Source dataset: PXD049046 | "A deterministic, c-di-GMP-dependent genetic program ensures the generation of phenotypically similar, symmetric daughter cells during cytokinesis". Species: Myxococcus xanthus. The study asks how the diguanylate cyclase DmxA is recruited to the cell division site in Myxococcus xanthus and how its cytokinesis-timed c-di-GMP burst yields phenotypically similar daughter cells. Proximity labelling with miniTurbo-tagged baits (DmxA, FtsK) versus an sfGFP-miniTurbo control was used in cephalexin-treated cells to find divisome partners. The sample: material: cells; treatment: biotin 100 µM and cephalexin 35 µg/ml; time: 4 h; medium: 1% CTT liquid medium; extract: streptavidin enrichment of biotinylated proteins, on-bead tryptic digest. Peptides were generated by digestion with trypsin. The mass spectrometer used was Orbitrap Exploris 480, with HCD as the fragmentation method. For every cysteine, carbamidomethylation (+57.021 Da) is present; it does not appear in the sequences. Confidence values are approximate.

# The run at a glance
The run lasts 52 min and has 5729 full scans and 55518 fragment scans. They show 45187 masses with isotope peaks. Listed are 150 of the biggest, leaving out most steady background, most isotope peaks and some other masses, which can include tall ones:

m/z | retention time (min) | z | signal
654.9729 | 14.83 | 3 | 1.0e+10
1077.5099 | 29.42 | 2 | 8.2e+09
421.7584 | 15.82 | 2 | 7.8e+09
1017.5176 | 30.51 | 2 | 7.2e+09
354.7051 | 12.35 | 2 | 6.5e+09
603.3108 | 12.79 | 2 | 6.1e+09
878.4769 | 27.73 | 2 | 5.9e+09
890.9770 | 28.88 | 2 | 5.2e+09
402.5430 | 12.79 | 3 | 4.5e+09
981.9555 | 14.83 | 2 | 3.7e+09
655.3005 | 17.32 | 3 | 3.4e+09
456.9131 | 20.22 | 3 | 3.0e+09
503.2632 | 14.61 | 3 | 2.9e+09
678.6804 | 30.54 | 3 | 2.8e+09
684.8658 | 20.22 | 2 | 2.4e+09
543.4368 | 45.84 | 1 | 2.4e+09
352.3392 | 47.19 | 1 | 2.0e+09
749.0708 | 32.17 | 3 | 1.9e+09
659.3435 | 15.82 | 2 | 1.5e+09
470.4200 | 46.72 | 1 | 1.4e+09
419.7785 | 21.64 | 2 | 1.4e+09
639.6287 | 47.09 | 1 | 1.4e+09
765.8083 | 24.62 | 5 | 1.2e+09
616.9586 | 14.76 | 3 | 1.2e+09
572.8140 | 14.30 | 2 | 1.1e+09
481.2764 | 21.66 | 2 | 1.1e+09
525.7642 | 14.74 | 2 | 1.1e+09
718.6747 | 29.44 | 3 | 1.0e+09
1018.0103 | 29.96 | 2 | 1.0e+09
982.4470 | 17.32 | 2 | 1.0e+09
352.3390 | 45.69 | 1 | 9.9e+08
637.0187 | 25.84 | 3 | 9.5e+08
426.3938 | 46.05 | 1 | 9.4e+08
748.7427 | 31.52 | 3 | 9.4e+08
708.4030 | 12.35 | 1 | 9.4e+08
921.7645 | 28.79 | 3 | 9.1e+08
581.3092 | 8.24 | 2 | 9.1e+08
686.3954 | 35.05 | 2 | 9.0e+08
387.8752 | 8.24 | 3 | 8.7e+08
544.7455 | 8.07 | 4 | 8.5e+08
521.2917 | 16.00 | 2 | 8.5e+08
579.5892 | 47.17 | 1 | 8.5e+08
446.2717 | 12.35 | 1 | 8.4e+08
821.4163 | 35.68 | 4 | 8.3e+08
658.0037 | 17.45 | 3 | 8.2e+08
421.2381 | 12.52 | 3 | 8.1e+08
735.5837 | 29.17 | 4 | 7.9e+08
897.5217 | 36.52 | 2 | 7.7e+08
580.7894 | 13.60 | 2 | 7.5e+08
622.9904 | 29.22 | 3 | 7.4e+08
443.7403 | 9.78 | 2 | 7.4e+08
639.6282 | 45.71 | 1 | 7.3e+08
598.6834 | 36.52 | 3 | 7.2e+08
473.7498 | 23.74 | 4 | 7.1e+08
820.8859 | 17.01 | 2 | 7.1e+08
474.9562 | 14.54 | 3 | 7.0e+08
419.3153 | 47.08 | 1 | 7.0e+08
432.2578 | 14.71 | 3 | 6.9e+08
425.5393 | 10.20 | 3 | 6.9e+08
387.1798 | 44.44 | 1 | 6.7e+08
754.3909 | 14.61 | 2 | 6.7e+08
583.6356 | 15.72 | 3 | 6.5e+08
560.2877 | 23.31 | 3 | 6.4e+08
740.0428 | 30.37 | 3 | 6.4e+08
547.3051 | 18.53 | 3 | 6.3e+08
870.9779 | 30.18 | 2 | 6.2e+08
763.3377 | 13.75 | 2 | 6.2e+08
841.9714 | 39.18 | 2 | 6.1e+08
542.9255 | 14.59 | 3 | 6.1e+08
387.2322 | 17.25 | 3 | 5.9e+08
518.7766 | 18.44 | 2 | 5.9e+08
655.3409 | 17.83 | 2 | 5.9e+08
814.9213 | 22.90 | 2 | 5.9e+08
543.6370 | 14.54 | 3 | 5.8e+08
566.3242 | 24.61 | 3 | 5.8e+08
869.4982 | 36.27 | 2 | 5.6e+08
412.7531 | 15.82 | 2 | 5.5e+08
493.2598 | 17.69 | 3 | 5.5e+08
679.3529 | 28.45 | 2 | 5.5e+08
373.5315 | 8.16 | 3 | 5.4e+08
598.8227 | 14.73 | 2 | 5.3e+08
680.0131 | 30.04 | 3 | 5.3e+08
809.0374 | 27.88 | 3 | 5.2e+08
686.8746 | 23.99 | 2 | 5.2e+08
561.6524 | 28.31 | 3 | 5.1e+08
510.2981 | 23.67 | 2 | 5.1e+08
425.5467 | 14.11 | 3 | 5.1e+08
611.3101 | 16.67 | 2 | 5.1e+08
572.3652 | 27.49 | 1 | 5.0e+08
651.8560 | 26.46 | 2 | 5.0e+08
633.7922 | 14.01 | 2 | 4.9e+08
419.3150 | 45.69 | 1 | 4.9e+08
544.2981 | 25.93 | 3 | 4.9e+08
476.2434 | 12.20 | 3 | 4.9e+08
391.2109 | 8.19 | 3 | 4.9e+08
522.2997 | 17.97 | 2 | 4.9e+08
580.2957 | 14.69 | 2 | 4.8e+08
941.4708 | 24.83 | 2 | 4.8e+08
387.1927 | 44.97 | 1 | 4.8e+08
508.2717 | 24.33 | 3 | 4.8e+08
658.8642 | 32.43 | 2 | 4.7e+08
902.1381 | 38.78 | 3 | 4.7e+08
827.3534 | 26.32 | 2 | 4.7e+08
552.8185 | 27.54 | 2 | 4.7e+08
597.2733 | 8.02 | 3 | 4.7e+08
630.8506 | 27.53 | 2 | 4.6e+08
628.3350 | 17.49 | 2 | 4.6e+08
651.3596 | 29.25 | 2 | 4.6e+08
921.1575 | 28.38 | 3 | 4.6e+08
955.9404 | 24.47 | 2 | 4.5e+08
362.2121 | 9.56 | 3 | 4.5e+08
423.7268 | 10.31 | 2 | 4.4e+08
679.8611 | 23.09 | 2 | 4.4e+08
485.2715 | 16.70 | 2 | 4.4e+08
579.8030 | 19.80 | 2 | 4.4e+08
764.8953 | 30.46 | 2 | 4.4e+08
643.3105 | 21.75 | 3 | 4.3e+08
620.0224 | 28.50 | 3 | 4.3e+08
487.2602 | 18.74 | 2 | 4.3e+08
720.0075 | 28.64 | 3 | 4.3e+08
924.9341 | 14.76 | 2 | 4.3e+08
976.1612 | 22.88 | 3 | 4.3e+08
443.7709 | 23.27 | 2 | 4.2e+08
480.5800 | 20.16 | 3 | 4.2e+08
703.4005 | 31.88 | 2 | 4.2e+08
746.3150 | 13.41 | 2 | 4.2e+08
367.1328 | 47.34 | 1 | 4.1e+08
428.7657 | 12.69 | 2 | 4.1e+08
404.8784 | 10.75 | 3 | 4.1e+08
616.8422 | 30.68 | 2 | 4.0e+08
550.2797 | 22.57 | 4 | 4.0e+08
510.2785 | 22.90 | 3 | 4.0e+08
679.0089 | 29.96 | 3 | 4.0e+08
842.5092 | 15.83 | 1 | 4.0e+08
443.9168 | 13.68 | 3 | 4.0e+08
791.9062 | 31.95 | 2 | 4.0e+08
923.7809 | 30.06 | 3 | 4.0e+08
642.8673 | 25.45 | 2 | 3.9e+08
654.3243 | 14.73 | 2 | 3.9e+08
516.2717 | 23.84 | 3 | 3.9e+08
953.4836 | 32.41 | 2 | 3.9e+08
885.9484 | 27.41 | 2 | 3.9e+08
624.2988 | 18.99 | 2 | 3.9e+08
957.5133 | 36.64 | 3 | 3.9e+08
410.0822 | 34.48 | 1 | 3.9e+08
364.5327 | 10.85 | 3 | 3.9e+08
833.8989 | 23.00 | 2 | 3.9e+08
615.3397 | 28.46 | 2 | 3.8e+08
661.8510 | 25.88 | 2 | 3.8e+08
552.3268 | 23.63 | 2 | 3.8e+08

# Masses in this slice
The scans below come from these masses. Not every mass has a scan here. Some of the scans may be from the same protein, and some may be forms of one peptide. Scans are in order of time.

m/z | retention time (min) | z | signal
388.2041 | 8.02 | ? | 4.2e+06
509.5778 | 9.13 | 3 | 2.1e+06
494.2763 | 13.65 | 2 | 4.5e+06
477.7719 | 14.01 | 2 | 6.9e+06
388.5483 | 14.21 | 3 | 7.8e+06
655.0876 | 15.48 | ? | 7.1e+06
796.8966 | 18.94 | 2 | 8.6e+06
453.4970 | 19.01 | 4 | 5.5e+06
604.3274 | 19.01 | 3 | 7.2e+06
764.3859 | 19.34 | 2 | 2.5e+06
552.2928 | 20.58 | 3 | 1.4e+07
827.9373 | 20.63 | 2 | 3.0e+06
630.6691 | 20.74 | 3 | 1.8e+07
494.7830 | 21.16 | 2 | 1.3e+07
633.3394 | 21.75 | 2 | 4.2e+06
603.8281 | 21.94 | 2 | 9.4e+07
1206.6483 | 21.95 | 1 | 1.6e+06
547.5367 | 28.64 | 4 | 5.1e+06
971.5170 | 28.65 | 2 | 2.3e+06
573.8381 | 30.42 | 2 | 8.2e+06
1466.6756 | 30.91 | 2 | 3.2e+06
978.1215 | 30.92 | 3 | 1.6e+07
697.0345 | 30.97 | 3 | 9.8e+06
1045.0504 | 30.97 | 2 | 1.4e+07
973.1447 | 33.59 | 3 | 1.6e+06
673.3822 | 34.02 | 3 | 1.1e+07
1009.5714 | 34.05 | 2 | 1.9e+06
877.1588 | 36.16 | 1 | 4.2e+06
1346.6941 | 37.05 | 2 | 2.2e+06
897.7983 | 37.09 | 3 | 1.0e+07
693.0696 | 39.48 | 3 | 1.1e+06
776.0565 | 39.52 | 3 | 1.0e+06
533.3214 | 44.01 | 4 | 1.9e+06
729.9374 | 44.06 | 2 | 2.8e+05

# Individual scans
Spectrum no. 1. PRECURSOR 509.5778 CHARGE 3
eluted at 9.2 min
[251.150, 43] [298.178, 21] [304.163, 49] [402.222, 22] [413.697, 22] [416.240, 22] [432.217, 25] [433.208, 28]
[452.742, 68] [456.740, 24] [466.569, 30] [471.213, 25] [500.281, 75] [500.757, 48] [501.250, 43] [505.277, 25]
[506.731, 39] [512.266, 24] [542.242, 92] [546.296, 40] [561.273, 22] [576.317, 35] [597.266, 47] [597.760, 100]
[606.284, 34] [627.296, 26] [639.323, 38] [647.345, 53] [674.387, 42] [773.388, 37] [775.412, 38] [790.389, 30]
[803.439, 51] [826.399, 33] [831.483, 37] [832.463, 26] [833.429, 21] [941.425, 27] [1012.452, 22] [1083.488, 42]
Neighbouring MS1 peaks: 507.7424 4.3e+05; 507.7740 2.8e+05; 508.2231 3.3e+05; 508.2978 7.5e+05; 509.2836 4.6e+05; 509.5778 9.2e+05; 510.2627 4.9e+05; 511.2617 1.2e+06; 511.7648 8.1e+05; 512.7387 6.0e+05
Annotation: 304.163 y2 | 512.266 y4 | 627.296 y5 | 826.399 y7 | 413.697 y7^2+ | 941.425 y8 | 471.213 y8^2+ | 1012.452 y9 | 506.731 y9^2+ | 1083.488 y10 | 542.242 y10^2+ | 606.284 y11^2+ | 597.266 y11-H2O^2+ | 597.760 y11-NH3^2+ | 298.178 b3-H2O
Possible identities:
1. TTIQAADAQDHAER (confidence 0.99)
From: Uncharacterized protein (BHS09_06810, A0AAE6KR43)
Likely interfering peptide: LTEKIEER/2 at m/z 509.28, with 433.208 y3 | 546.296 y4 | 674.387 y5 | 803.439 y6

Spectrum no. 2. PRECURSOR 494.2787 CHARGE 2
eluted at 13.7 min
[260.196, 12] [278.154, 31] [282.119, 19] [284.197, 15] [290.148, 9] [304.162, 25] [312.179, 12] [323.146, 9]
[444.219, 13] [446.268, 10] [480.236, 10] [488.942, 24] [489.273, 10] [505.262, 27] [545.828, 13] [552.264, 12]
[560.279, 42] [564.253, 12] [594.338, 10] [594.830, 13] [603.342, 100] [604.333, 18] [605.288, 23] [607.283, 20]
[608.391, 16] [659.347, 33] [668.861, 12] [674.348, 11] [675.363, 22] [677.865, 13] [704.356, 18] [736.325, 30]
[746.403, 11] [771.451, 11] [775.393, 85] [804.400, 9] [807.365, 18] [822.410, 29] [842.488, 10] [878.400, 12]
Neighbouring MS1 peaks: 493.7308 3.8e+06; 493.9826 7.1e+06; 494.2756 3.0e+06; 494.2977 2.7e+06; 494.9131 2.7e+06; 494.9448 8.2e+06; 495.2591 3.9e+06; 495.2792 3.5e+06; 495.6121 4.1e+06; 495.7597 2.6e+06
Annotation: 304.162 y2 | 605.288 y5 | 704.356 y6 | 775.393 y7 | 284.197 b3
Possible identities:
1. VIAVVSDER (confidence 0.99)
From: Putative oxidoreductase (Q8VQC9)

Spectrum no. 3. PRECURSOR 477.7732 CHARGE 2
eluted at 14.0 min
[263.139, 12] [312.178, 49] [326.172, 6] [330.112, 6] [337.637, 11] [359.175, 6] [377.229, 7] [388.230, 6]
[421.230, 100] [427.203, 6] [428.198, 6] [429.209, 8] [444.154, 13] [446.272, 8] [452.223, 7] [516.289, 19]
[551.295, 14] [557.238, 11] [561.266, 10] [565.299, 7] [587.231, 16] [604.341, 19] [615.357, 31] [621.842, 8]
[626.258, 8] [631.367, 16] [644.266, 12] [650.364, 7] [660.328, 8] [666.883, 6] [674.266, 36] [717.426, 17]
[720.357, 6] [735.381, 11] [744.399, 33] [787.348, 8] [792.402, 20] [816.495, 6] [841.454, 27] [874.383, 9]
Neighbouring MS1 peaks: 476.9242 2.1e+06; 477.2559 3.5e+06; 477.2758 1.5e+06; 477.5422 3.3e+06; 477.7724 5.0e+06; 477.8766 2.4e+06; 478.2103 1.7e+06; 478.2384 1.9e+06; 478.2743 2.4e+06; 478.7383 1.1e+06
Annotation: 388.230 y3 | 516.289 y4 | 615.357 y5 | 744.399 y6 | 841.454 y7 | 421.230 y7^2+ | 326.172 int PEV
Possible identities:
1. IPEVQVNR (confidence 0.99)
From: Putative oxidoreductase (Q8VQC9)
Likely interfering peptide: YGMGTAISR/2 at m/z 478.24, with 446.272 y4 | 604.341 y6 | 735.381 y7 | 792.402 y8

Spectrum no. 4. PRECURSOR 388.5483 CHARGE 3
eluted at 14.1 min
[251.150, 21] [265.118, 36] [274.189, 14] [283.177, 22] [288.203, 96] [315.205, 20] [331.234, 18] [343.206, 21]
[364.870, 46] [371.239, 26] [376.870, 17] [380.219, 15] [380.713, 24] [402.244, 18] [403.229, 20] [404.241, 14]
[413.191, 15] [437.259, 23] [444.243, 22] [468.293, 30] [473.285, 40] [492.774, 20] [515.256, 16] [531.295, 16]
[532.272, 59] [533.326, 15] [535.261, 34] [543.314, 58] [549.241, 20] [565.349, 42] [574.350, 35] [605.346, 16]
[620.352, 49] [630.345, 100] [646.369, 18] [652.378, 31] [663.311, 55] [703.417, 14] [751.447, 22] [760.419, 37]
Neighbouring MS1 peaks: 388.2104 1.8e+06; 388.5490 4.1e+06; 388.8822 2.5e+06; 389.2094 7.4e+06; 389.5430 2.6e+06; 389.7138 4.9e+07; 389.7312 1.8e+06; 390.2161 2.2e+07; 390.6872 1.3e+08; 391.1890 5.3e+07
Annotation: 331.234 y3 | 468.293 y4 | 565.349 y5 | 283.177 y5^2+ | 652.378 y6 | 751.447 y7 | 364.870 y10^3+ | 413.191 b4
Possible identities:
1. AHGFVSPHLAK (confidence 0.90)
From: CRISPR-associated protein, Csd3 family (csd3, Q1CWU3)

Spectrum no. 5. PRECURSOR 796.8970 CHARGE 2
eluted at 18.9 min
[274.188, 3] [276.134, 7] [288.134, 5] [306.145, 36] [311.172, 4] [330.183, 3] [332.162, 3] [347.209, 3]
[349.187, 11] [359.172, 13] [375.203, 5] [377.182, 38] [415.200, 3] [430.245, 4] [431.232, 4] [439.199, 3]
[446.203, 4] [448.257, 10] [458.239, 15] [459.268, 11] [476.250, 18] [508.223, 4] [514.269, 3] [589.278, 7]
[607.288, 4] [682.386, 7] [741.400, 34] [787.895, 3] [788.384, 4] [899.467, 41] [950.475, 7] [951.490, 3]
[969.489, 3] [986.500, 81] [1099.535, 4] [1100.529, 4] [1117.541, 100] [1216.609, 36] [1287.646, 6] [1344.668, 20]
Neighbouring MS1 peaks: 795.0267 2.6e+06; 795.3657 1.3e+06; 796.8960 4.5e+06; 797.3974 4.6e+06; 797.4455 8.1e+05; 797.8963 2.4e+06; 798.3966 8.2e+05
Annotation: 274.188 y2 | 459.268 y4 | 741.400 y7 | 899.467 y9 | 986.500 y10 | 1117.541 y11 | 1216.609 y12 | 1287.646 y13 | 1344.668 y14 | 306.145 b3 | 377.182 b4 | 476.250 b5 | 607.288 b6 | 1099.535 y11-H2O | 288.134 b3-H2O | 359.172 b4-H2O | 458.239 b5-H2O | 589.278 b6-H2O | 349.187 a4 | 448.257 a5 | 787.895 precursor-H2O^2+ | 788.384 precursor-NH3^2+ | 276.134 int FGA | 375.203 int FGAV | 1100.529 y11-H2O isotope
Possible identities:
1. TFGAVMSTGPNAGQVR (confidence 0.99)
From: CRISPR-associated protein, Csd3 family (csd3, Q1CWU3)

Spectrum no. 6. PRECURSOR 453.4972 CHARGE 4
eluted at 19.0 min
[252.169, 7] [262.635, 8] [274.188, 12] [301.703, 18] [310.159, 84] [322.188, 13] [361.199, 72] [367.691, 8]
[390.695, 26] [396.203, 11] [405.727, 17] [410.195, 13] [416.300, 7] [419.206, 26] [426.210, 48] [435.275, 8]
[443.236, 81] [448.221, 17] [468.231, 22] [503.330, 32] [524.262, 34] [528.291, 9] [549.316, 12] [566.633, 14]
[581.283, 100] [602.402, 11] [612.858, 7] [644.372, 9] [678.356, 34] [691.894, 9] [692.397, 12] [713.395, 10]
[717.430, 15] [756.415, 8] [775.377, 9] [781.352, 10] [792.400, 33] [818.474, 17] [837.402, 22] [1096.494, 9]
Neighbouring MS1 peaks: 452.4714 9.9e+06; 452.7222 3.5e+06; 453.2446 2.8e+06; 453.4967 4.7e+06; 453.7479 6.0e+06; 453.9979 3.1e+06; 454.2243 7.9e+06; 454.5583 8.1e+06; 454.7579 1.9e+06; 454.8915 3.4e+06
Annotation: 416.300 y3 | 503.330 y4 | 252.169 y4^2+ | 602.402 y5 | 301.703 y5^2+ | 717.430 y6 | 818.474 y7 | 612.858 y11^2+ | 691.894 y13^2+ | 756.415 y14^2+ | 528.291 y15^3+ | 566.633 y16^3+ | 781.352 b8 | 692.397 y13^2+ isotope
Possible identities:
1. IDAETGHGLVTDVSLKR (confidence 0.99)
From: CRISPR-associated protein, Csd3 family (csd3, Q1CWU3)

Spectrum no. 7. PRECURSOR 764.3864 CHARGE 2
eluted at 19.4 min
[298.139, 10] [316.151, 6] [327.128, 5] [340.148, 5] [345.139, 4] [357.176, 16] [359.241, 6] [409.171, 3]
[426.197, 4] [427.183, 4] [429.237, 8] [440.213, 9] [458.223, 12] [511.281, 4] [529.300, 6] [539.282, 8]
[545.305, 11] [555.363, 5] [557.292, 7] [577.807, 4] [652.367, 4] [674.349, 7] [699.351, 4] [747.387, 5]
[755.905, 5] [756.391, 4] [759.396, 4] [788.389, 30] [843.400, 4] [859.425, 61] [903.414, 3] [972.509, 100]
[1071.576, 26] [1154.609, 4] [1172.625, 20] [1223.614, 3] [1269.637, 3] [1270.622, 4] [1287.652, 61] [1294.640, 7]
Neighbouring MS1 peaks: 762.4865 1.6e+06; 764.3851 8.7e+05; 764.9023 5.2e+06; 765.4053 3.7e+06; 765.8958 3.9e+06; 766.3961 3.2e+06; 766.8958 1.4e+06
Annotation: 903.414 y9 | 699.351 y7-H2O
Possible identities:
1. VPSVELEGAEAGVDR (confidence 0.60)
2. none of these (confidence 0.40)
From: DNA helicase (BHS09_02640, A0AAE6FVC8), if the peptide is right

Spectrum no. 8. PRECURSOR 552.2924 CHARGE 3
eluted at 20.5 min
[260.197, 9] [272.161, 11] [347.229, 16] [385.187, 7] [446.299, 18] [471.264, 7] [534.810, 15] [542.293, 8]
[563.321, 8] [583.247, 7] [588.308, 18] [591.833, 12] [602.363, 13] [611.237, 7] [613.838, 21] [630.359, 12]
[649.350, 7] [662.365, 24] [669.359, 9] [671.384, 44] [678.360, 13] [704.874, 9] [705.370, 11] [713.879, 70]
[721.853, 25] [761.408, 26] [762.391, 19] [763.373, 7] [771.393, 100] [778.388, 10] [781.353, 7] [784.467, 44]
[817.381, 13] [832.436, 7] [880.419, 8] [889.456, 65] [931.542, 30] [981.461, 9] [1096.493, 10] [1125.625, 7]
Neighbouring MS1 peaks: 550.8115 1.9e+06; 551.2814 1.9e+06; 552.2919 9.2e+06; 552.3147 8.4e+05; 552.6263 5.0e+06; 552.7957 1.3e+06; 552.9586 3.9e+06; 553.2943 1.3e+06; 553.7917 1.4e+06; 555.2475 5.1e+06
Compared with scan 6, the neutral mass is about 156.10 Da lighter. Recurring here: scan 6's b8. Moved by the same mass, divided by the ion's charge: that scan's y3 to 260.197 (y2 here), y4 to 347.229 (y3 here), y5 to 446.299 (y4 here), y7 to 662.365 (y6 here), y11^2+ to 534.810 (y10^2+ here).
Annotation: 260.197 y2 | 347.229 y3 | 446.299 y4 | 662.365 y6 | 931.542 y9 | 534.810 y10^2+ | 1125.625 y11 | 563.321 y11^2+ | 613.838 y12^2+ | 678.360 y13^2+ | 713.879 y14^2+ | 771.393 y15^2+ | 781.353 b8 | 669.359 y13-H2O^2+ | 704.874 y14-H2O^2+ | 705.370 y14-NH3^2+ | 762.391 y15-H2O^2+ | 272.161 a3
Possible identities:
1. IDAETGHGLVTDVSLK (confidence 0.99)
From: CRISPR-associated protein, Csd3 family (csd3, Q1CWU3)

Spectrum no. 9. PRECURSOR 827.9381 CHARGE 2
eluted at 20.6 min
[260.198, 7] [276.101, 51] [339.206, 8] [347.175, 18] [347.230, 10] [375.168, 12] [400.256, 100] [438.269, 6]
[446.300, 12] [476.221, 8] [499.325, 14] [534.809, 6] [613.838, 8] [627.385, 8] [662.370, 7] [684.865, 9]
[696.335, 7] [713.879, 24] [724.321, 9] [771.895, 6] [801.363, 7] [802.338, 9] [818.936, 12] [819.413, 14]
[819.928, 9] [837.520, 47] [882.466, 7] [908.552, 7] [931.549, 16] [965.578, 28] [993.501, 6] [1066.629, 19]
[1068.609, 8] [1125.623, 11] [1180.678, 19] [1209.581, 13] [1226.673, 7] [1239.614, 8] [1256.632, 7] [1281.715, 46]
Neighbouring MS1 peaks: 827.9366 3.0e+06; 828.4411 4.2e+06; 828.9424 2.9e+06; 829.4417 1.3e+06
The same neutral mass as scan 8, in a different charge state and at about the same time. Recurring here: scan 8's y3, y4, y6, y9, y10^2+, y11, y12^2+ and y14^2+.
Annotation: 260.198 y2 | 347.230 y3 | 446.300 y4 | 662.370 y6 | 931.549 y9 | 1068.609 y10 | 534.809 y10^2+ | 1125.623 y11 | 1226.673 y12 | 613.838 y12^2+ | 713.879 y14^2+ | 724.321 b7 | 993.501 b10 | 1209.581 b12 | 696.335 a7 | 818.936 precursor-H2O^2+ | 819.413 precursor-NH3^2+
Possible identities:
1. IDAETGHGLVTDVSLK (confidence 0.99)
From: CRISPR-associated protein, Csd3 family (csd3, Q1CWU3)
Likely interfering peptide: GM[Oxidation]AVTNTGAPIQVPVGK/2 at m/z 828.44, with 276.101 b3 | 375.168 b4 | 400.256 y4 | 476.221 b5 | 499.325 y5 | 627.385 y6 | 837.520 y8 | 908.552 y9 | 965.578 y10 | 1066.629 y11 | 1180.678 y12 | 1256.632 b13 | 1281.715 y13

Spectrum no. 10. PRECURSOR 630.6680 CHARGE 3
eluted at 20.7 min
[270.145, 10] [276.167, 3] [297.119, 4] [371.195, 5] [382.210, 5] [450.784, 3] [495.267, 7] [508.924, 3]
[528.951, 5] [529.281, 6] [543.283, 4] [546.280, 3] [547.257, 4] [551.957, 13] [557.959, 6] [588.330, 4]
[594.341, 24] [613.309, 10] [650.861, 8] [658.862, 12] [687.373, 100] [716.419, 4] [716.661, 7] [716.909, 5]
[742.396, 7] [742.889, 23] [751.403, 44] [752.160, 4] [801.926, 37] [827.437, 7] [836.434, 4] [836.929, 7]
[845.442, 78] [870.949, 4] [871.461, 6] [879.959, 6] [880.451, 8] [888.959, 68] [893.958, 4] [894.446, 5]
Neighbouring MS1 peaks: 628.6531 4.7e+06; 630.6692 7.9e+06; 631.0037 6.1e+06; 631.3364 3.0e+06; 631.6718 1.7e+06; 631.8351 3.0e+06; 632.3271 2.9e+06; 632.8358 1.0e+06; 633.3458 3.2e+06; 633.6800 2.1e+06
Annotation: 450.784 y7^2+ | 594.341 y10^2+ | 658.862 y11^2+ | 687.373 y12^2+ | 751.403 y13^2+ | 801.926 y14^2+ | 845.442 y15^2+ | 888.959 y16^2+ | 742.396 y13-H2O^2+ | 742.889 y13-NH3^2+ | 836.434 y15-H2O^2+ | 836.929 y15-NH3^2+ | 879.959 y16-H2O^2+ | 880.451 y16-NH3^2+ | 270.145 b3-H2O | 371.195 b4-H2O
Possible identities:
1. LSSTQGEGTEIEITLRR (confidence 0.99)
From: histidine kinase (asgA476, Q50853)

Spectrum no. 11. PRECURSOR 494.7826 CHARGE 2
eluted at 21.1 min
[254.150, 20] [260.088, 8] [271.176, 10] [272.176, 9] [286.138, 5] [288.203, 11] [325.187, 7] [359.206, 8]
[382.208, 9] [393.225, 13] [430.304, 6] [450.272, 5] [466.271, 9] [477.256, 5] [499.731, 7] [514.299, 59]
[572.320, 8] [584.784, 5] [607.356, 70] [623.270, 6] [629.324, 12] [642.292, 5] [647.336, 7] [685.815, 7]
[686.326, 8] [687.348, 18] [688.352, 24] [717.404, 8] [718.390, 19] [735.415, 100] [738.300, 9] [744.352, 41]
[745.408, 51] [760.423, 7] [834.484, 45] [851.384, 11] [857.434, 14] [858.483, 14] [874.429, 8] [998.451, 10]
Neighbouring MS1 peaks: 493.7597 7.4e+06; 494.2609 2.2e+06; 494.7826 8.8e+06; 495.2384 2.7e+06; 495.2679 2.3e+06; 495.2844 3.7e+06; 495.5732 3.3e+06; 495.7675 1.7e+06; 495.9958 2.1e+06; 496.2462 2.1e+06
Annotation: 393.225 y3 | 607.356 y5 | 735.415 y6 | 834.484 y7 | 466.271 y8^2+ | 254.150 b3 | 382.208 b4 | 717.404 y6-H2O | 718.390 y6-NH3 | 359.206 y6-H2O^2+ | 325.187 int PVQ
Possible identities:
1. GPVQLTFAR (confidence 0.99)
From: CRISPR-associated protein, Csd3 family (csd3, Q1CWU3)

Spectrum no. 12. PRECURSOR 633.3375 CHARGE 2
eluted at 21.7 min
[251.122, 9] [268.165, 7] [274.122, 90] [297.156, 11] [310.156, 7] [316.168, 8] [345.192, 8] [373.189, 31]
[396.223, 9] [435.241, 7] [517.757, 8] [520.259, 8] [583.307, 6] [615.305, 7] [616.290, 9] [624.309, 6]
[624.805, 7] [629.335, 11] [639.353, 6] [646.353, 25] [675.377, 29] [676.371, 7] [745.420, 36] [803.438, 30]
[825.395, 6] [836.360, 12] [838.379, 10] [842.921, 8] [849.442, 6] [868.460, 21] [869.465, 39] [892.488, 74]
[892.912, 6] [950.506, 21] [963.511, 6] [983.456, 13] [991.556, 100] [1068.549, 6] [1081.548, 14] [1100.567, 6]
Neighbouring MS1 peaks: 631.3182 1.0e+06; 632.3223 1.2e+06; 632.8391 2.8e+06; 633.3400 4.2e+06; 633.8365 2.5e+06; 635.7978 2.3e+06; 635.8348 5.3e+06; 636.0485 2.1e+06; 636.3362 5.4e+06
Annotation: 675.377 y6 | 803.438 y7 | 950.506 y8 | 1081.548 y9 | 316.168 b3
Possible identities:
1. LAMFQGQTTLR (confidence 0.90)
From: Lipoprotein (MXAN_3992, Q1D5A1)
Likely interfering peptide: CIVFVNNSAIK/2 at m/z 632.84, with 274.122 b2 | 373.189 b3 | 520.259 b4 | 646.353 y6 | 745.420 y7 | 892.488 y8 | 991.556 y9

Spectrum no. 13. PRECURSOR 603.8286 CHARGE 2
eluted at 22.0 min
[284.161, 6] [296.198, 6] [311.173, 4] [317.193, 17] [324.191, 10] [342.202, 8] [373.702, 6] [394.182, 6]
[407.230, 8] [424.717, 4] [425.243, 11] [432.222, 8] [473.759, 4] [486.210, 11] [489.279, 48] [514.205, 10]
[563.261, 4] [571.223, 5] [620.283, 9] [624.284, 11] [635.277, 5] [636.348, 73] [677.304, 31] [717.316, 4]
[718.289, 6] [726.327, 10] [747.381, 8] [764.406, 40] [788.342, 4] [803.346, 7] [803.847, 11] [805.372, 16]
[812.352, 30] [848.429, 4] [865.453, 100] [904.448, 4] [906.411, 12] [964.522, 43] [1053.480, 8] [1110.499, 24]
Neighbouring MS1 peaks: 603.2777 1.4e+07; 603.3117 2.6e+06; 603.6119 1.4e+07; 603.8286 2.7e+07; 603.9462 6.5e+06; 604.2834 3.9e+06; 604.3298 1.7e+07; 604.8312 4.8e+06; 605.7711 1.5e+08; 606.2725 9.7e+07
Annotation: 489.279 y5 | 636.348 y6 | 764.406 y7 | 865.453 y8 | 964.522 y9 | 342.202 b3 | 747.381 y7-NH3 | 373.702 y7-H2O^2+ | 848.429 y8-NH3 | 424.717 y8-NH3^2+ | 473.759 y9-H2O^2+ | 324.191 b3-H2O | 425.243 b4-H2O
Possible identities:
1. ELVTQFGGSLR (confidence 0.99)
From: histidine kinase (asgA476, Q50853)
Likely interfering peptide: ALGDFGHGFTQGGMDAAR/3 at m/z 603.28, with 317.193 y3 | 432.222 y4 | 563.261 y5 | 620.283 y6 | 677.304 y7 | 906.411 y9 | 1053.480 y10 | 1110.499 y11

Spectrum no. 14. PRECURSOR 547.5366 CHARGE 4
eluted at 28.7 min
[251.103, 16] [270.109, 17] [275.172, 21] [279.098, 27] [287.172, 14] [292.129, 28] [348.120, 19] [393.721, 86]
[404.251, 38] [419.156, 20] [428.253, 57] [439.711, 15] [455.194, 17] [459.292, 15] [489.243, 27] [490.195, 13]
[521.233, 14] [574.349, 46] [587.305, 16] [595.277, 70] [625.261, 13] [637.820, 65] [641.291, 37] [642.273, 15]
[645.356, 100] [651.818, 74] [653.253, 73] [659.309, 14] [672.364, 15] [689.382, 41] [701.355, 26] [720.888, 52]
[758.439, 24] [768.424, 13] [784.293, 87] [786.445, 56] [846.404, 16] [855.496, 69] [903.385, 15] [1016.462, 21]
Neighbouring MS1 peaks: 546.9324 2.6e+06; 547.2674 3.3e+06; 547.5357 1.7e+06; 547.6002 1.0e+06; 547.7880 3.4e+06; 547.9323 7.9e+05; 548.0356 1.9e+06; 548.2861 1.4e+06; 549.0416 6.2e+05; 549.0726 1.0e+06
Annotation: 404.251 y4 | 574.349 y6 | 689.382 y7 | 786.445 y8 | 393.721 y8^2+ | 287.172 b3 | 595.277 b11^2+ | 651.818 b12^2+ | 701.355 b13^2+ | 672.364 y7-NH3 | 768.424 y8-H2O | 270.109 int PDG
Possible identities:
1. TGKPFGFMHEGIVPDGISVAK (confidence 0.90)
From: Acetylornithine aminotransferase (argD, P59318)

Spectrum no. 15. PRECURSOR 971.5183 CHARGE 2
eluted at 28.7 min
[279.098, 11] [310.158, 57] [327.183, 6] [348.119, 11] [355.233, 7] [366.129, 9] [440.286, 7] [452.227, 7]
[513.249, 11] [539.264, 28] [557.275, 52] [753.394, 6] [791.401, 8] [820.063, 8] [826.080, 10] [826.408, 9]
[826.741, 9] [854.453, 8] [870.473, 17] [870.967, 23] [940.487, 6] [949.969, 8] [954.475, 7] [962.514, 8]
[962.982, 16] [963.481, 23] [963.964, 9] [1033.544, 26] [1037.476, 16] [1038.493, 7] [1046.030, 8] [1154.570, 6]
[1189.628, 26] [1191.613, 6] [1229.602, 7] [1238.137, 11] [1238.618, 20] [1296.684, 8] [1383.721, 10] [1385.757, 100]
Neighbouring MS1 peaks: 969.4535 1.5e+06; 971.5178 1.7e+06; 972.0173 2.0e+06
Annotation: 1033.544 y10 | 1189.628 y12 | 1385.757 y14 | 870.473 y15^2+ | 557.275 b3 | 753.394 b5 | 539.264 b3-H2O | 962.514 precursor-H2O^2+ | 870.967 y15^2+ isotope
Possible identities:
1. TTK[Biotin]PVGVGTGLGLSICR (confidence 0.40)
2. none of these (confidence 0.60)
From: histidine kinase (asgA476, Q50853), if the peptide is right

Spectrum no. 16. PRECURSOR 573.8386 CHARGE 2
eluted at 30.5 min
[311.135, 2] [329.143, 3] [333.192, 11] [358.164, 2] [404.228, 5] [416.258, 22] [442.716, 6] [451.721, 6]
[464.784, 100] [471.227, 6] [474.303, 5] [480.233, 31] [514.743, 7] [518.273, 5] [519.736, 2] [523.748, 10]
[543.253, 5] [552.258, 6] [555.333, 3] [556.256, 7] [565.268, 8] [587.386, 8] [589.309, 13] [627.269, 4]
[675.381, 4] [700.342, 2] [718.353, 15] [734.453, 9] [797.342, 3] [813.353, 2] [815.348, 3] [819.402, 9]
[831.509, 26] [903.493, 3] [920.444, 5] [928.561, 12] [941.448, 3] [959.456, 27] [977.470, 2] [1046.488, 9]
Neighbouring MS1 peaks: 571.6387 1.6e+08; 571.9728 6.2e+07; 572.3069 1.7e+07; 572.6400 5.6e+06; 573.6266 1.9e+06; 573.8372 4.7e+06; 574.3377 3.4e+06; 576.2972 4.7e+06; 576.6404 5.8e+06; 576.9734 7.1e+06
Annotation: 474.303 y4 | 587.386 y5 | 734.453 y6 | 831.509 y7 | 416.258 y7^2+ | 928.561 y8 | 464.784 y8^2+
Possible identities:
1. FAPPFIVTVR (confidence 0.99)
From: Acetylornithine aminotransferase (argD, P59318)

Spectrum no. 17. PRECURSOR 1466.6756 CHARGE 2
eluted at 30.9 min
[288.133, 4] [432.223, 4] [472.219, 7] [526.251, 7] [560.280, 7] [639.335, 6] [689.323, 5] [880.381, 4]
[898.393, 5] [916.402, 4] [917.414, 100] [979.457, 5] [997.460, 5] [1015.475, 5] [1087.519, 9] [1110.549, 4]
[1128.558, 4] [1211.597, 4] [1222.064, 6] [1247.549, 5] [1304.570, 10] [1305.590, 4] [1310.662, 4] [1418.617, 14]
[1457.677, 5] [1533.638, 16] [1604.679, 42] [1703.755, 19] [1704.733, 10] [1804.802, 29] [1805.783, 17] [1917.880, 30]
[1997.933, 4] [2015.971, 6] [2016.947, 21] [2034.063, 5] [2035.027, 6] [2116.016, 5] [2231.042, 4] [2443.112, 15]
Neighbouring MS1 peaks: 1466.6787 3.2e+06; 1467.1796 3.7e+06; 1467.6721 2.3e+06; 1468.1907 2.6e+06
Annotation: 432.223 y3 | 560.280 y4 | 689.323 y5 | 917.414 y7 | 1087.519 y9 | 1247.549 y10 | 1304.570 y11 | 1418.617 y12 | 1533.638 y13 | 1604.679 y14 | 1703.755 y15 | 1804.802 y16 | 1917.880 y17 | 2016.947 y18 | 2116.016 y19 | 2231.042 y20 | 2443.112 y22 | 1222.064 y22^2+ | 288.133 b2 | 916.402 b8 | 1015.475 b9 | 1128.558 b10 | 472.219 b4-H2O | 898.393 b8-H2O | 997.460 b9-H2O | 1110.549 b10-H2O | 1211.597 b11-H2O | 1310.662 b12-H2O | 1997.933 b19-H2O | 1457.677 precursor-H2O^2+ | 526.251 int PDDVV | 639.335 int PDDVVL
Possible identities:
1. WTTTPDDVVLTVADNGCGIPMEQQER (confidence 0.99)
From: histidine kinase (asgA476, Q50853)

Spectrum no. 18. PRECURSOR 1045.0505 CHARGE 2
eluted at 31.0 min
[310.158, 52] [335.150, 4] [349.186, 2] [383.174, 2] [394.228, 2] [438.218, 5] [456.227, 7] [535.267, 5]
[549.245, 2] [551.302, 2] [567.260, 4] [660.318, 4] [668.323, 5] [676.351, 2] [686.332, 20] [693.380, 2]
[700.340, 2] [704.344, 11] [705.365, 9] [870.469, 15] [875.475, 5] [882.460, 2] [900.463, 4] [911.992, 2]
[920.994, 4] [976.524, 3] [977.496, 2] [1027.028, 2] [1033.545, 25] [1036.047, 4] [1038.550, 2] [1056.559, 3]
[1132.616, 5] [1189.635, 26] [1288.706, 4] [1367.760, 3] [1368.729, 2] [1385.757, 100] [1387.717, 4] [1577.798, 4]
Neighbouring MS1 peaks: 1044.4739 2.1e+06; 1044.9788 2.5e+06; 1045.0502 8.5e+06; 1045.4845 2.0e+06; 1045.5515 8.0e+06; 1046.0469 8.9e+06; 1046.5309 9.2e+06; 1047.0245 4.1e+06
Annotation: 335.150 y2 | 535.267 y4 | 705.365 y6 | 875.475 y8 | 976.524 y9 | 1033.545 y10 | 1132.616 y11 | 1189.635 y12 | 1288.706 y13 | 1385.757 y14 | 693.380 y14^2+ | 870.469 y15^2+ | 920.994 y16^2+ | 704.344 b4 | 900.463 b6 | 1056.559 b8 | 1368.729 y14-NH3 | 911.992 y16-H2O^2+ | 686.332 b4-H2O | 882.460 b6-H2O | 1038.550 b8-H2O | 676.351 a4 | 1036.047 precursor-H2O^2+ | 438.218 int TK[Biotin]-H2O | 456.227 int TK[Biotin] | 551.302 int K[Biotin]PV
Possible identities:
1. FTTK[Biotin]PVGVGTGLGLSICR (confidence 0.90)
From: histidine kinase (asgA476, Q50853)

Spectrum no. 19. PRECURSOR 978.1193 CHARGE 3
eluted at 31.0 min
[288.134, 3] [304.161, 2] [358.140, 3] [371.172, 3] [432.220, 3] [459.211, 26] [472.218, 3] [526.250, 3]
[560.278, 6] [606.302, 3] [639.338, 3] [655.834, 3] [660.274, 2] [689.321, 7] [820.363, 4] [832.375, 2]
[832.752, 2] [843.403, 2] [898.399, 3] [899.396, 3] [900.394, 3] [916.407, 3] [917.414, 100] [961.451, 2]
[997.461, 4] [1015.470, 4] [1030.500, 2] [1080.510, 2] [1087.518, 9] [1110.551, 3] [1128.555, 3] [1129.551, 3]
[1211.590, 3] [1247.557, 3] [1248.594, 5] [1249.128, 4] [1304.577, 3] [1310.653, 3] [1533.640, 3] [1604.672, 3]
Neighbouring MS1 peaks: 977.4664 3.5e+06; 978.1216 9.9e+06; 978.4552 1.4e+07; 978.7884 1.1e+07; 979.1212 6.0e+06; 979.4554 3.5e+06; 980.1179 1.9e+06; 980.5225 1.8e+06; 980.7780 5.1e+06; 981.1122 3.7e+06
Same neutral mass as scan 17, in a different charge state and at about the same time. The peaks in common include that scan's y4, y5, y7, y9, y10, y11, y13 and y14.
Annotation: 304.161 y2 | 432.220 y3 | 560.278 y4 | 689.321 y5 | 820.363 y6 | 917.414 y7 | 459.211 y7^2+ | 1030.500 y8 | 1087.518 y9 | 1247.557 y10 | 1304.577 y11 | 1533.640 y13 | 1604.672 y14 | 288.134 b2 | 916.407 b8 | 1015.470 b9 | 1128.555 b10 | 899.396 y7-H2O | 900.394 y7-NH3 | 371.172 b3-H2O | 472.218 b4-H2O | 898.399 b8-H2O | 997.461 b9-H2O | 1110.551 b10-H2O | 1211.590 b11-H2O | 1310.653 b12-H2O | 358.140 int PME | 526.250 int PDDVV | 639.338 int PDDVVL | 1129.551 b10 isotope
Possible identities:
1. WTTTPDDVVLTVADNGCGIPMEQQER (confidence 0.99)
From: histidine kinase (asgA476, Q50853)

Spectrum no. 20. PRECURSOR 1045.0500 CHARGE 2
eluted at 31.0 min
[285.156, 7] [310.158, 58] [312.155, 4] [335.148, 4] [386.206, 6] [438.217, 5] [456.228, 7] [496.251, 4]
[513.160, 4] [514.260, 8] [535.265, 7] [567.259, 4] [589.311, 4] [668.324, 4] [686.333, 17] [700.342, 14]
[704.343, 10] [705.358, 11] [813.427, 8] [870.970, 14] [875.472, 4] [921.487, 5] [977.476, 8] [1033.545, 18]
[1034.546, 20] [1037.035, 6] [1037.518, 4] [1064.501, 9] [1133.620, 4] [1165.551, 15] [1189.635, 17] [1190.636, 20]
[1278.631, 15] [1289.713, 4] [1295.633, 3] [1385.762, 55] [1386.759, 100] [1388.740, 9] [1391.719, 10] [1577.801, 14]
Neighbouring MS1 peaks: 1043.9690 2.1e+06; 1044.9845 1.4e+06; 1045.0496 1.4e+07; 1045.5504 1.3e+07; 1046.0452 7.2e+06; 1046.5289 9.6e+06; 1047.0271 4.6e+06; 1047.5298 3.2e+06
Annotation: 335.148 y2 | 535.265 y4 | 875.472 y8 | 1033.545 y10 | 1189.635 y12 | 1385.762 y14 | 704.343 b4 | 686.333 b4-H2O | 1034.546 y10 isotope | 1190.636 y12 isotope
Possible identities:
1. FTTK[Biotin]PVGVGTGLGLSICR (confidence 0.40)
2. none of these (confidence 0.60)
From: histidine kinase (asgA476, Q50853), if the peptide is right

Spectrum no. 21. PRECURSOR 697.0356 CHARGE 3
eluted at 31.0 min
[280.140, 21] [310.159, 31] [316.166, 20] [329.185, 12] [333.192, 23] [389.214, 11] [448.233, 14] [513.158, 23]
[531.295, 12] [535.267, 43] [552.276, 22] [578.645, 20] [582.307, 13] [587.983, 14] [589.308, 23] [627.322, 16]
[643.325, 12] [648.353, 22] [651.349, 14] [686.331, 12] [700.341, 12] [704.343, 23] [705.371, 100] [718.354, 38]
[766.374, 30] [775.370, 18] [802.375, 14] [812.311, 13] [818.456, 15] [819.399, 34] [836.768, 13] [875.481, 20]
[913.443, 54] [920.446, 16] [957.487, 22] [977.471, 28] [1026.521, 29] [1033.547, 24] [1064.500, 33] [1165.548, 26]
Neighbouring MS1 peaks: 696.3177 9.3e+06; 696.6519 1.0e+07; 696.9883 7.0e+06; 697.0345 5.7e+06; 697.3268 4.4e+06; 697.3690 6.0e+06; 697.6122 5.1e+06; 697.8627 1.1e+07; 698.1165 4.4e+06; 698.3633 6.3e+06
Same neutral mass as scan 18, in a different charge state and at about the same time. The peaks in common include that scan's b4, y4, y6, y8 and y10.
Annotation: 448.233 y3 | 535.267 y4 | 648.353 y5 | 705.371 y6 | 818.456 y7 | 875.481 y8 | 1033.547 y10 | 704.343 b4 | 957.487 b7 | 316.166 y5-NH3^2+ | 686.331 b4-H2O | 627.322 b11-H2O^2+ | 329.185 int GTGL
Possible identities:
1. FTTK[Biotin]PVGVGTGLGLSICR (confidence 0.90)
From: histidine kinase (asgA476, Q50853)

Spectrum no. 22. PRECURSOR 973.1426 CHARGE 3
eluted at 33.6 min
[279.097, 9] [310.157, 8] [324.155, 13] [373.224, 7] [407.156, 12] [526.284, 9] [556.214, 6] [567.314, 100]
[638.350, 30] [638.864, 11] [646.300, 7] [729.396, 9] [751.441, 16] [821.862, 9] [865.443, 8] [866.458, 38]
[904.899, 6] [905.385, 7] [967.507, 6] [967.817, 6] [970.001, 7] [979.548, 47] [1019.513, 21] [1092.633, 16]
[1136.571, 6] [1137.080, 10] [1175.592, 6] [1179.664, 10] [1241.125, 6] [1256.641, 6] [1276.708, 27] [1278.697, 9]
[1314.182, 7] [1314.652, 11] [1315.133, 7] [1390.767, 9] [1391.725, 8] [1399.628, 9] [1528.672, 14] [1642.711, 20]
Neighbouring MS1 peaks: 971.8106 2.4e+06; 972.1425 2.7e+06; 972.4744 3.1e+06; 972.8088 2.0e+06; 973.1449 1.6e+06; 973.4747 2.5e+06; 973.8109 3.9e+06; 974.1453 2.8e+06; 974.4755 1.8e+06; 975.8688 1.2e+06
Annotation: 1019.513 y9 | 970.001 y18^2+ | 1136.571 y21^2+ | 646.300 b3 | 1137.080 y21^2+ isotope
Possible identities:
1. YQK[Biotin]GFEPLPAGFTHVPYGDLEAVR (confidence 0.35)
2. none of these (confidence 0.65)
From: Acetylornithine aminotransferase (argD, P59318), if the peptide is right

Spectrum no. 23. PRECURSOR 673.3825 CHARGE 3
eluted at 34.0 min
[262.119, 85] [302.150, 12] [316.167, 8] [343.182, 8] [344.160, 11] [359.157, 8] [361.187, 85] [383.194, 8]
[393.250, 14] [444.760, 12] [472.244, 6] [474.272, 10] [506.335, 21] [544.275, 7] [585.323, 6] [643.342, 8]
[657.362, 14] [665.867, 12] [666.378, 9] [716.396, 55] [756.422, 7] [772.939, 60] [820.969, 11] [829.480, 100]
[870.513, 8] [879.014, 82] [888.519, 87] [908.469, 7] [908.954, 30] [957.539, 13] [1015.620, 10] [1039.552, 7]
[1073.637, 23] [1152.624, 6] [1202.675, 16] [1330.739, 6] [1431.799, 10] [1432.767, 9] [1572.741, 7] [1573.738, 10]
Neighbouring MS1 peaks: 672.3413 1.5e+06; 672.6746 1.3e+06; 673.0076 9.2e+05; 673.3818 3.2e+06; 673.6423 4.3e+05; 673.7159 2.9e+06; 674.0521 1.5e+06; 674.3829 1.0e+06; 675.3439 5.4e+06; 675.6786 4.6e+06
Annotation: 393.250 y3 | 506.335 y4 | 888.519 y8 | 444.760 y8^2+ | 1073.637 y10 | 1202.675 y11 | 1330.739 y12 | 665.867 y12^2+ | 716.396 y13^2+ | 772.939 y14^2+ | 829.480 y15^2+ | 879.014 y16^2+ | 262.119 b2 | 361.187 b3 | 474.272 b4 | 870.513 y8-H2O | 657.362 y12-NH3^2+ | 820.969 y15-NH3^2+ | 344.160 b3-NH3 | 359.157 int TQE | 383.194 int PGLD | 472.244 int LTQE | 643.342 int PGLDIF
Possible identities:
1. NFVLLTQEGKPGLDIFVK (confidence 0.99)
From: CRISPR-associated protein, Csd3 family (csd3, Q1CWU3)

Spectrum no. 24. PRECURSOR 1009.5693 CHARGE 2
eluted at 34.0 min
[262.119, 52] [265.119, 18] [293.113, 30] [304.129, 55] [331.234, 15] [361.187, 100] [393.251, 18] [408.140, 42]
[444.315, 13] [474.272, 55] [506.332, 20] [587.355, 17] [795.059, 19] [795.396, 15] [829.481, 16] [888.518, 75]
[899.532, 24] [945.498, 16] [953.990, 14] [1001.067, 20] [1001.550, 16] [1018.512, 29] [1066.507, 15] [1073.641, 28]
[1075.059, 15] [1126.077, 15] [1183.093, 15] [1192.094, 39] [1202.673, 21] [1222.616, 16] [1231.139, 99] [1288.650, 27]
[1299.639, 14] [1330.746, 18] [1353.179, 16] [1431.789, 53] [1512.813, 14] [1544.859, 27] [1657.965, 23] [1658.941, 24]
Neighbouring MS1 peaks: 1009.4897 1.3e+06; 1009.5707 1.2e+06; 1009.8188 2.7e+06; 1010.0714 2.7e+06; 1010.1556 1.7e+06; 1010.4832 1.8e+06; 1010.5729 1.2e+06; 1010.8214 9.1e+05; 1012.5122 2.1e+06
The same neutral mass as scan 23, in a different charge state and at about the same time. Shared peaks include that scan's b4, y3, y4, y8, y10, y11, y12 and y15^2+.
Annotation: 393.251 y3 | 506.332 y4 | 888.518 y8 | 1073.641 y10 | 1202.673 y11 | 1330.746 y12 | 1431.789 y13 | 1544.859 y14 | 1657.965 y15 | 829.481 y15^2+ | 262.119 b2 | 361.187 b3 | 474.272 b4 | 587.355 b5 | 945.498 b8 | 1512.813 b14 | 1001.067 precursor-NH3^2+
Possible identities:
1. NFVLLTQEGKPGLDIFVK (confidence 0.99)
From: CRISPR-associated protein, Csd3 family (csd3, Q1CWU3)

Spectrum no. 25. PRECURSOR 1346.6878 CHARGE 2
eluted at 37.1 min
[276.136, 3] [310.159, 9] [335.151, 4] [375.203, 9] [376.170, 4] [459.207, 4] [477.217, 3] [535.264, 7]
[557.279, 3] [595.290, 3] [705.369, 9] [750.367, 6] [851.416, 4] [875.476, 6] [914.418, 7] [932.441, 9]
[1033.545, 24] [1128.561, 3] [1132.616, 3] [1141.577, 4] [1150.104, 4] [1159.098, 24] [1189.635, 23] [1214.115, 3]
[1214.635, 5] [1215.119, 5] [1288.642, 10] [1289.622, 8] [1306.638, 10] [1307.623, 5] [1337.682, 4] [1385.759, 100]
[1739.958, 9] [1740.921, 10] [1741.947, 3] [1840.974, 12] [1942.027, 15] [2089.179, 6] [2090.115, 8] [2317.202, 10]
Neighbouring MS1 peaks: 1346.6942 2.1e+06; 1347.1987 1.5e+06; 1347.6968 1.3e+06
Annotation: 335.151 y2 | 535.264 y4 | 705.369 y6 | 875.476 y8 | 1033.545 y10 | 1132.616 y11 | 1189.635 y12 | 1385.759 y14 | 1739.958 y15 | 1840.974 y16 | 1942.027 y17 | 2317.202 y20 | 1159.098 y20^2+ | 375.203 b3 | 750.367 b6 | 851.416 b7 | 1306.638 b9 | 1150.104 y20-H2O^2+ | 1214.115 y21-H2O^2+ | 1214.635 y21-NH3^2+ | 1288.642 b9-H2O | 1289.622 b9-NH3 | 1337.682 precursor-NH3^2+ | 276.136 int FQ | 376.170 int PMF | 477.217 int PMFT | 557.279 int TTK[Biotin] | 932.441 int PMFTTK[Biotin]
Possible identities:
1. VFQPMFTTK[Biotin]PVGVGTGLGLSICR picked at isotope +1 (confidence 0.90)
From: histidine kinase (asgA476, Q50853)

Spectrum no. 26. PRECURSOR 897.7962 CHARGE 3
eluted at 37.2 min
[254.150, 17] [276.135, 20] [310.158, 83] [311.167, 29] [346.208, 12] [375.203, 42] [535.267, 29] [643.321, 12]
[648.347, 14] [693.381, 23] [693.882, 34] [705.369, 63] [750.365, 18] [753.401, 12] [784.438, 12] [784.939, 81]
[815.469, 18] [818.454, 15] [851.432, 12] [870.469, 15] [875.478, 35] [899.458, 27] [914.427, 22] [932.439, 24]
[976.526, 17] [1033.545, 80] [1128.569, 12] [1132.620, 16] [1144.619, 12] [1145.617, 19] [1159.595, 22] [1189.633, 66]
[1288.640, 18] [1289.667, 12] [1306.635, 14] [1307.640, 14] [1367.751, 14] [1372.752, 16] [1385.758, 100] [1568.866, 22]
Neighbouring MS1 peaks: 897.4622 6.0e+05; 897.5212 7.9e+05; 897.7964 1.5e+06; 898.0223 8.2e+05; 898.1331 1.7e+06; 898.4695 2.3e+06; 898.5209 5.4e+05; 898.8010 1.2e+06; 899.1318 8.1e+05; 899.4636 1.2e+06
Relative to scan 18, this peptide measures about 602.28 Da heavier. Shared peaks include that scan's y8, y9, y10, y11, y12, y14, y14^2+ and y15^2+. Moved by the same mass: that scan's b4 to 1306.635 (b9 here).
Annotation: 535.267 y4 | 648.347 y5 | 705.369 y6 | 818.454 y7 | 875.478 y8 | 976.526 y9 | 1033.545 y10 | 1132.620 y11 | 1189.633 y12 | 1385.758 y14 | 693.381 y14^2+ | 870.469 y15^2+ | 375.203 b3 | 750.365 b6 | 1306.635 b9 | 1367.751 y14-H2O | 254.150 int PVG | 276.135 int FQ | 932.439 int PMFTTK[Biotin] | 693.882 y14^2+ isotope | 1307.640 b9 isotope
Possible identities:
1. VFQPMFTTK[Biotin]PVGVGTGLGLSICR (confidence 0.90)
From: histidine kinase (asgA476, Q50853)

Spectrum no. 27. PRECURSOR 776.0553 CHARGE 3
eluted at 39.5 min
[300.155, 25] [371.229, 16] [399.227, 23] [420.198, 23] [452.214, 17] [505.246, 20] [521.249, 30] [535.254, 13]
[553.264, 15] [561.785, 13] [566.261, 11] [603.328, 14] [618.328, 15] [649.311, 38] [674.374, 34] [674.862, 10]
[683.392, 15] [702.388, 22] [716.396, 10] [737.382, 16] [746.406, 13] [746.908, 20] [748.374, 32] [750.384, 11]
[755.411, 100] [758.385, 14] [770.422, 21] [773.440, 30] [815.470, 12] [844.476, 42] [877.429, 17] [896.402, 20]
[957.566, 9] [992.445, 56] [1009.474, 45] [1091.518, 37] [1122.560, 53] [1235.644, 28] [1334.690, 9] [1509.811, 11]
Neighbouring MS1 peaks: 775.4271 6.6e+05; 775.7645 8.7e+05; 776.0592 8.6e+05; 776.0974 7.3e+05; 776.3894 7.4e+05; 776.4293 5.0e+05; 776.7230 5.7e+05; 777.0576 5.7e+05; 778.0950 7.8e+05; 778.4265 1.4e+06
Annotation: 420.198 y4 | 521.249 y5 | 649.311 y6 | 748.374 y7 | 877.429 y8 | 992.445 y9 | 1091.518 y10 | 896.402 b8 | 1009.474 b9 | 505.246 b9^2+ | 1122.560 b10 | 561.785 b10^2+ | 1235.644 b11 | 618.328 b11^2+ | 1334.690 b12
Possible identities:
1. ALCDEHGLLLLVDEVQTGMGR (confidence 0.99)
From: Acetylornithine aminotransferase (argD, P59318)
Likely interfering peptide: LADVVGFIPPEQTLAVAEEVVK/3 at m/z 775.43, with 300.155 b3 | 399.227 b4 | 674.374 y6 | 773.440 y7 | 815.470 b8 | 844.476 y8 | 957.566 y9 | 1509.811 y14

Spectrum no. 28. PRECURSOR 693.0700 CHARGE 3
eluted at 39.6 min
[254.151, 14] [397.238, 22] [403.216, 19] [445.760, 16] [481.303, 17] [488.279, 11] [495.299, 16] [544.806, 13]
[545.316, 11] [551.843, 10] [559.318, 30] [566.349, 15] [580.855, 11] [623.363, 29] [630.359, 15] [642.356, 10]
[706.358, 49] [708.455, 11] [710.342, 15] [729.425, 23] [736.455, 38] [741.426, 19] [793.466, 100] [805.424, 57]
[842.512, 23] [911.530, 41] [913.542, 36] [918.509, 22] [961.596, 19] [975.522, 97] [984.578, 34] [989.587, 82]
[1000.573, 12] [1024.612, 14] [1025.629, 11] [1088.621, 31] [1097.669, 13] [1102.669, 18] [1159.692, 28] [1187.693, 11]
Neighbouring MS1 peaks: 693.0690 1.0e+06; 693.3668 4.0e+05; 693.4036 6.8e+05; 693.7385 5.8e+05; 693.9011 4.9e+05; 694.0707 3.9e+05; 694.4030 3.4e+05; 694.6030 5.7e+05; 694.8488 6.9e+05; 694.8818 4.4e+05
Annotation: no assignments
Possible identities: unidentified

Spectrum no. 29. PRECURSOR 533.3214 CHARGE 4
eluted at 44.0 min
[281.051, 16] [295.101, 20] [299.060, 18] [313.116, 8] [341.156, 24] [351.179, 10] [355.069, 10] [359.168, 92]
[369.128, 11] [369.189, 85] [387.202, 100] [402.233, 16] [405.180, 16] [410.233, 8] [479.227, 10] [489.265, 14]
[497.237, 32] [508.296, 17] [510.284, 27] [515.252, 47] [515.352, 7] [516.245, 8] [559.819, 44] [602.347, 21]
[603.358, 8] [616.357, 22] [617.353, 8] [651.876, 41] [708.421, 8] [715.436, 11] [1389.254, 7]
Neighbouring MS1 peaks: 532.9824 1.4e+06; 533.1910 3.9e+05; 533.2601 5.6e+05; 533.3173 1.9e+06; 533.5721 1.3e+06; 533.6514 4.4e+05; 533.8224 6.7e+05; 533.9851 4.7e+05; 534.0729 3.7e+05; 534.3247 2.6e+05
Annotation: 402.233 y4 | 489.265 y5 | 602.347 y6 | 715.436 y7 | 510.284 b9^2+ | 559.819 b10^2+ | 616.357 b11^2+ | 651.876 b12^2+ | 708.421 b13^2+
Possible identities:
1. LRELGLHEAVLALLLSPSAK (confidence 0.90)
From: Uncharacterized protein (HNV28_18480, A0A7Y4IJB4)

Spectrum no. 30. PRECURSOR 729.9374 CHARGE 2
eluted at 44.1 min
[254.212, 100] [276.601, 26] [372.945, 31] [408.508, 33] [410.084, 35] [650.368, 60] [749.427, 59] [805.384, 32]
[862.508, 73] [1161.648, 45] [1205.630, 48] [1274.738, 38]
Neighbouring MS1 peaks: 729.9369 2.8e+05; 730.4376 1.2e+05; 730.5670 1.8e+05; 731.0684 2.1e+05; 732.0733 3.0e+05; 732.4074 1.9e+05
Annotation: 650.368 y5 | 749.427 y6 | 862.508 y7 | 1161.648 y10 | 1274.738 y11
Possible identities:
1. LALADLLVALYQR (confidence 0.90)
From: Uncharacterized protein (HNV28_18480, A0A7Y4IJB4)

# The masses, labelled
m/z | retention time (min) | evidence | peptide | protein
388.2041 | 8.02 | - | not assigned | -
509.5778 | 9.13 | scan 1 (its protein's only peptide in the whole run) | TTIQAADAQDHAER | Uncharacterized protein (A0AAE6KR43) (rests on one peptide)
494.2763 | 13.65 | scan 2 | VIAVVSDER | Putative oxidoreductase (Q8VQC9)
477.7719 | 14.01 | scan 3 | IPEVQVNR | Putative oxidoreductase (Q8VQC9)
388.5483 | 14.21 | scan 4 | AHGFVSPHLAK | csd3
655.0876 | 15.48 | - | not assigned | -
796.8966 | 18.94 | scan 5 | TFGAVMSTGPNAGQVR | csd3
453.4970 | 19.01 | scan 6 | IDAETGHGLVTDVSLKR | csd3
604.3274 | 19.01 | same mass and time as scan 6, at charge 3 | IDAETGHGLVTDVSLKR | csd3
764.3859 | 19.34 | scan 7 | VPSVELEGAEAGVDR (uncertain) | DNA helicase (A0AAE6FVC8), if the peptide is right
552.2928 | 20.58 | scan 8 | IDAETGHGLVTDVSLK | csd3
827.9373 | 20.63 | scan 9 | IDAETGHGLVTDVSLK | csd3
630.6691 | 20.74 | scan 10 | LSSTQGEGTEIEITLRR | asgA476
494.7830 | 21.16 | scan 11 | GPVQLTFAR | csd3
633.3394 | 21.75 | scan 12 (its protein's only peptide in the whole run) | LAMFQGQTTLR | Lipoprotein (Q1D5A1) (rests on one peptide)
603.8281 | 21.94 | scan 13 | ELVTQFGGSLR | asgA476
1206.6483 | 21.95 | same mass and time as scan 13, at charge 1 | ELVTQFGGSLR | asgA476
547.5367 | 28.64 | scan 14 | TGKPFGFMHEGIVPDGISVAK | argD
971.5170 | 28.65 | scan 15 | TTK[Biotin]PVGVGTGLGLSICR (only a guess) | asgA476, if the peptide is right
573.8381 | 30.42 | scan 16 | FAPPFIVTVR | argD
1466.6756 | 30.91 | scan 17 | WTTTPDDVVLTVADNGCGIPMEQQER | asgA476
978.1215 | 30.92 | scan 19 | WTTTPDDVVLTVADNGCGIPMEQQER | asgA476
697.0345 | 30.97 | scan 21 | FTTK[Biotin]PVGVGTGLGLSICR | asgA476
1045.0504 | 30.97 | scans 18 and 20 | FTTK[Biotin]PVGVGTGLGLSICR | asgA476
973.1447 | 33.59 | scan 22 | YQK[Biotin]GFEPLPAGFTHVPYGDLEAVR (only a guess) | argD, if the peptide is right
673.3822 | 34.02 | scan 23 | NFVLLTQEGKPGLDIFVK | csd3
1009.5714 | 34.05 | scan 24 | NFVLLTQEGKPGLDIFVK | csd3
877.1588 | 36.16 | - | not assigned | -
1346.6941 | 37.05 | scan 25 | VFQPMFTTK[Biotin]PVGVGTGLGLSICR picked at isotope +1 | asgA476
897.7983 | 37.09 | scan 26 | VFQPMFTTK[Biotin]PVGVGTGLGLSICR | asgA476
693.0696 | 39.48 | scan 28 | not assigned | -
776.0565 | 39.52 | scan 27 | ALCDEHGLLLLVDEVQTGMGR | argD
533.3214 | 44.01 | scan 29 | LRELGLHEAVLALLLSPSAK | Uncharacterized protein (A0A7Y4IJB4)
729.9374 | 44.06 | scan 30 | LALADLLVALYQR | Uncharacterized protein (A0A7Y4IJB4)

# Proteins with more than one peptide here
- Scans 2 and 3: 2 peptides of Putative oxidoreductase (Q8VQC9). These scans cover residues 166-174 and 242-249 of its 325 residues.
- Scans 4, 5, 6, 8, 9, 11, 23 and 24: 6 peptides of CRISPR-associated protein, Csd3 family (csd3, Q1CWU3). These scans cover residues 33-49, 53-70, 130-154 and 200-210 of its 304 residues.
- Scans 10, 13, 17, 18, 19, 21, 25 and 26: 5 peptides of histidine kinase (asgA476, Q50853). These scans cover residues 305-381 of its 385 residues. Scans 15 and 20 may belong here too.
- Scans 14, 16 and 27: 3 peptides of Acetylornithine aminotransferase (argD, P59318). These scans cover residues 227-268 and 389-398 of its 401 residues. Scan 22 may belong here too.
- Scans 29 and 30: 2 peptides of Uncharacterized protein (HNV28_18480, A0A7Y4IJB4). These scans cover residues 93-105 and 324-343 of its 910 residues.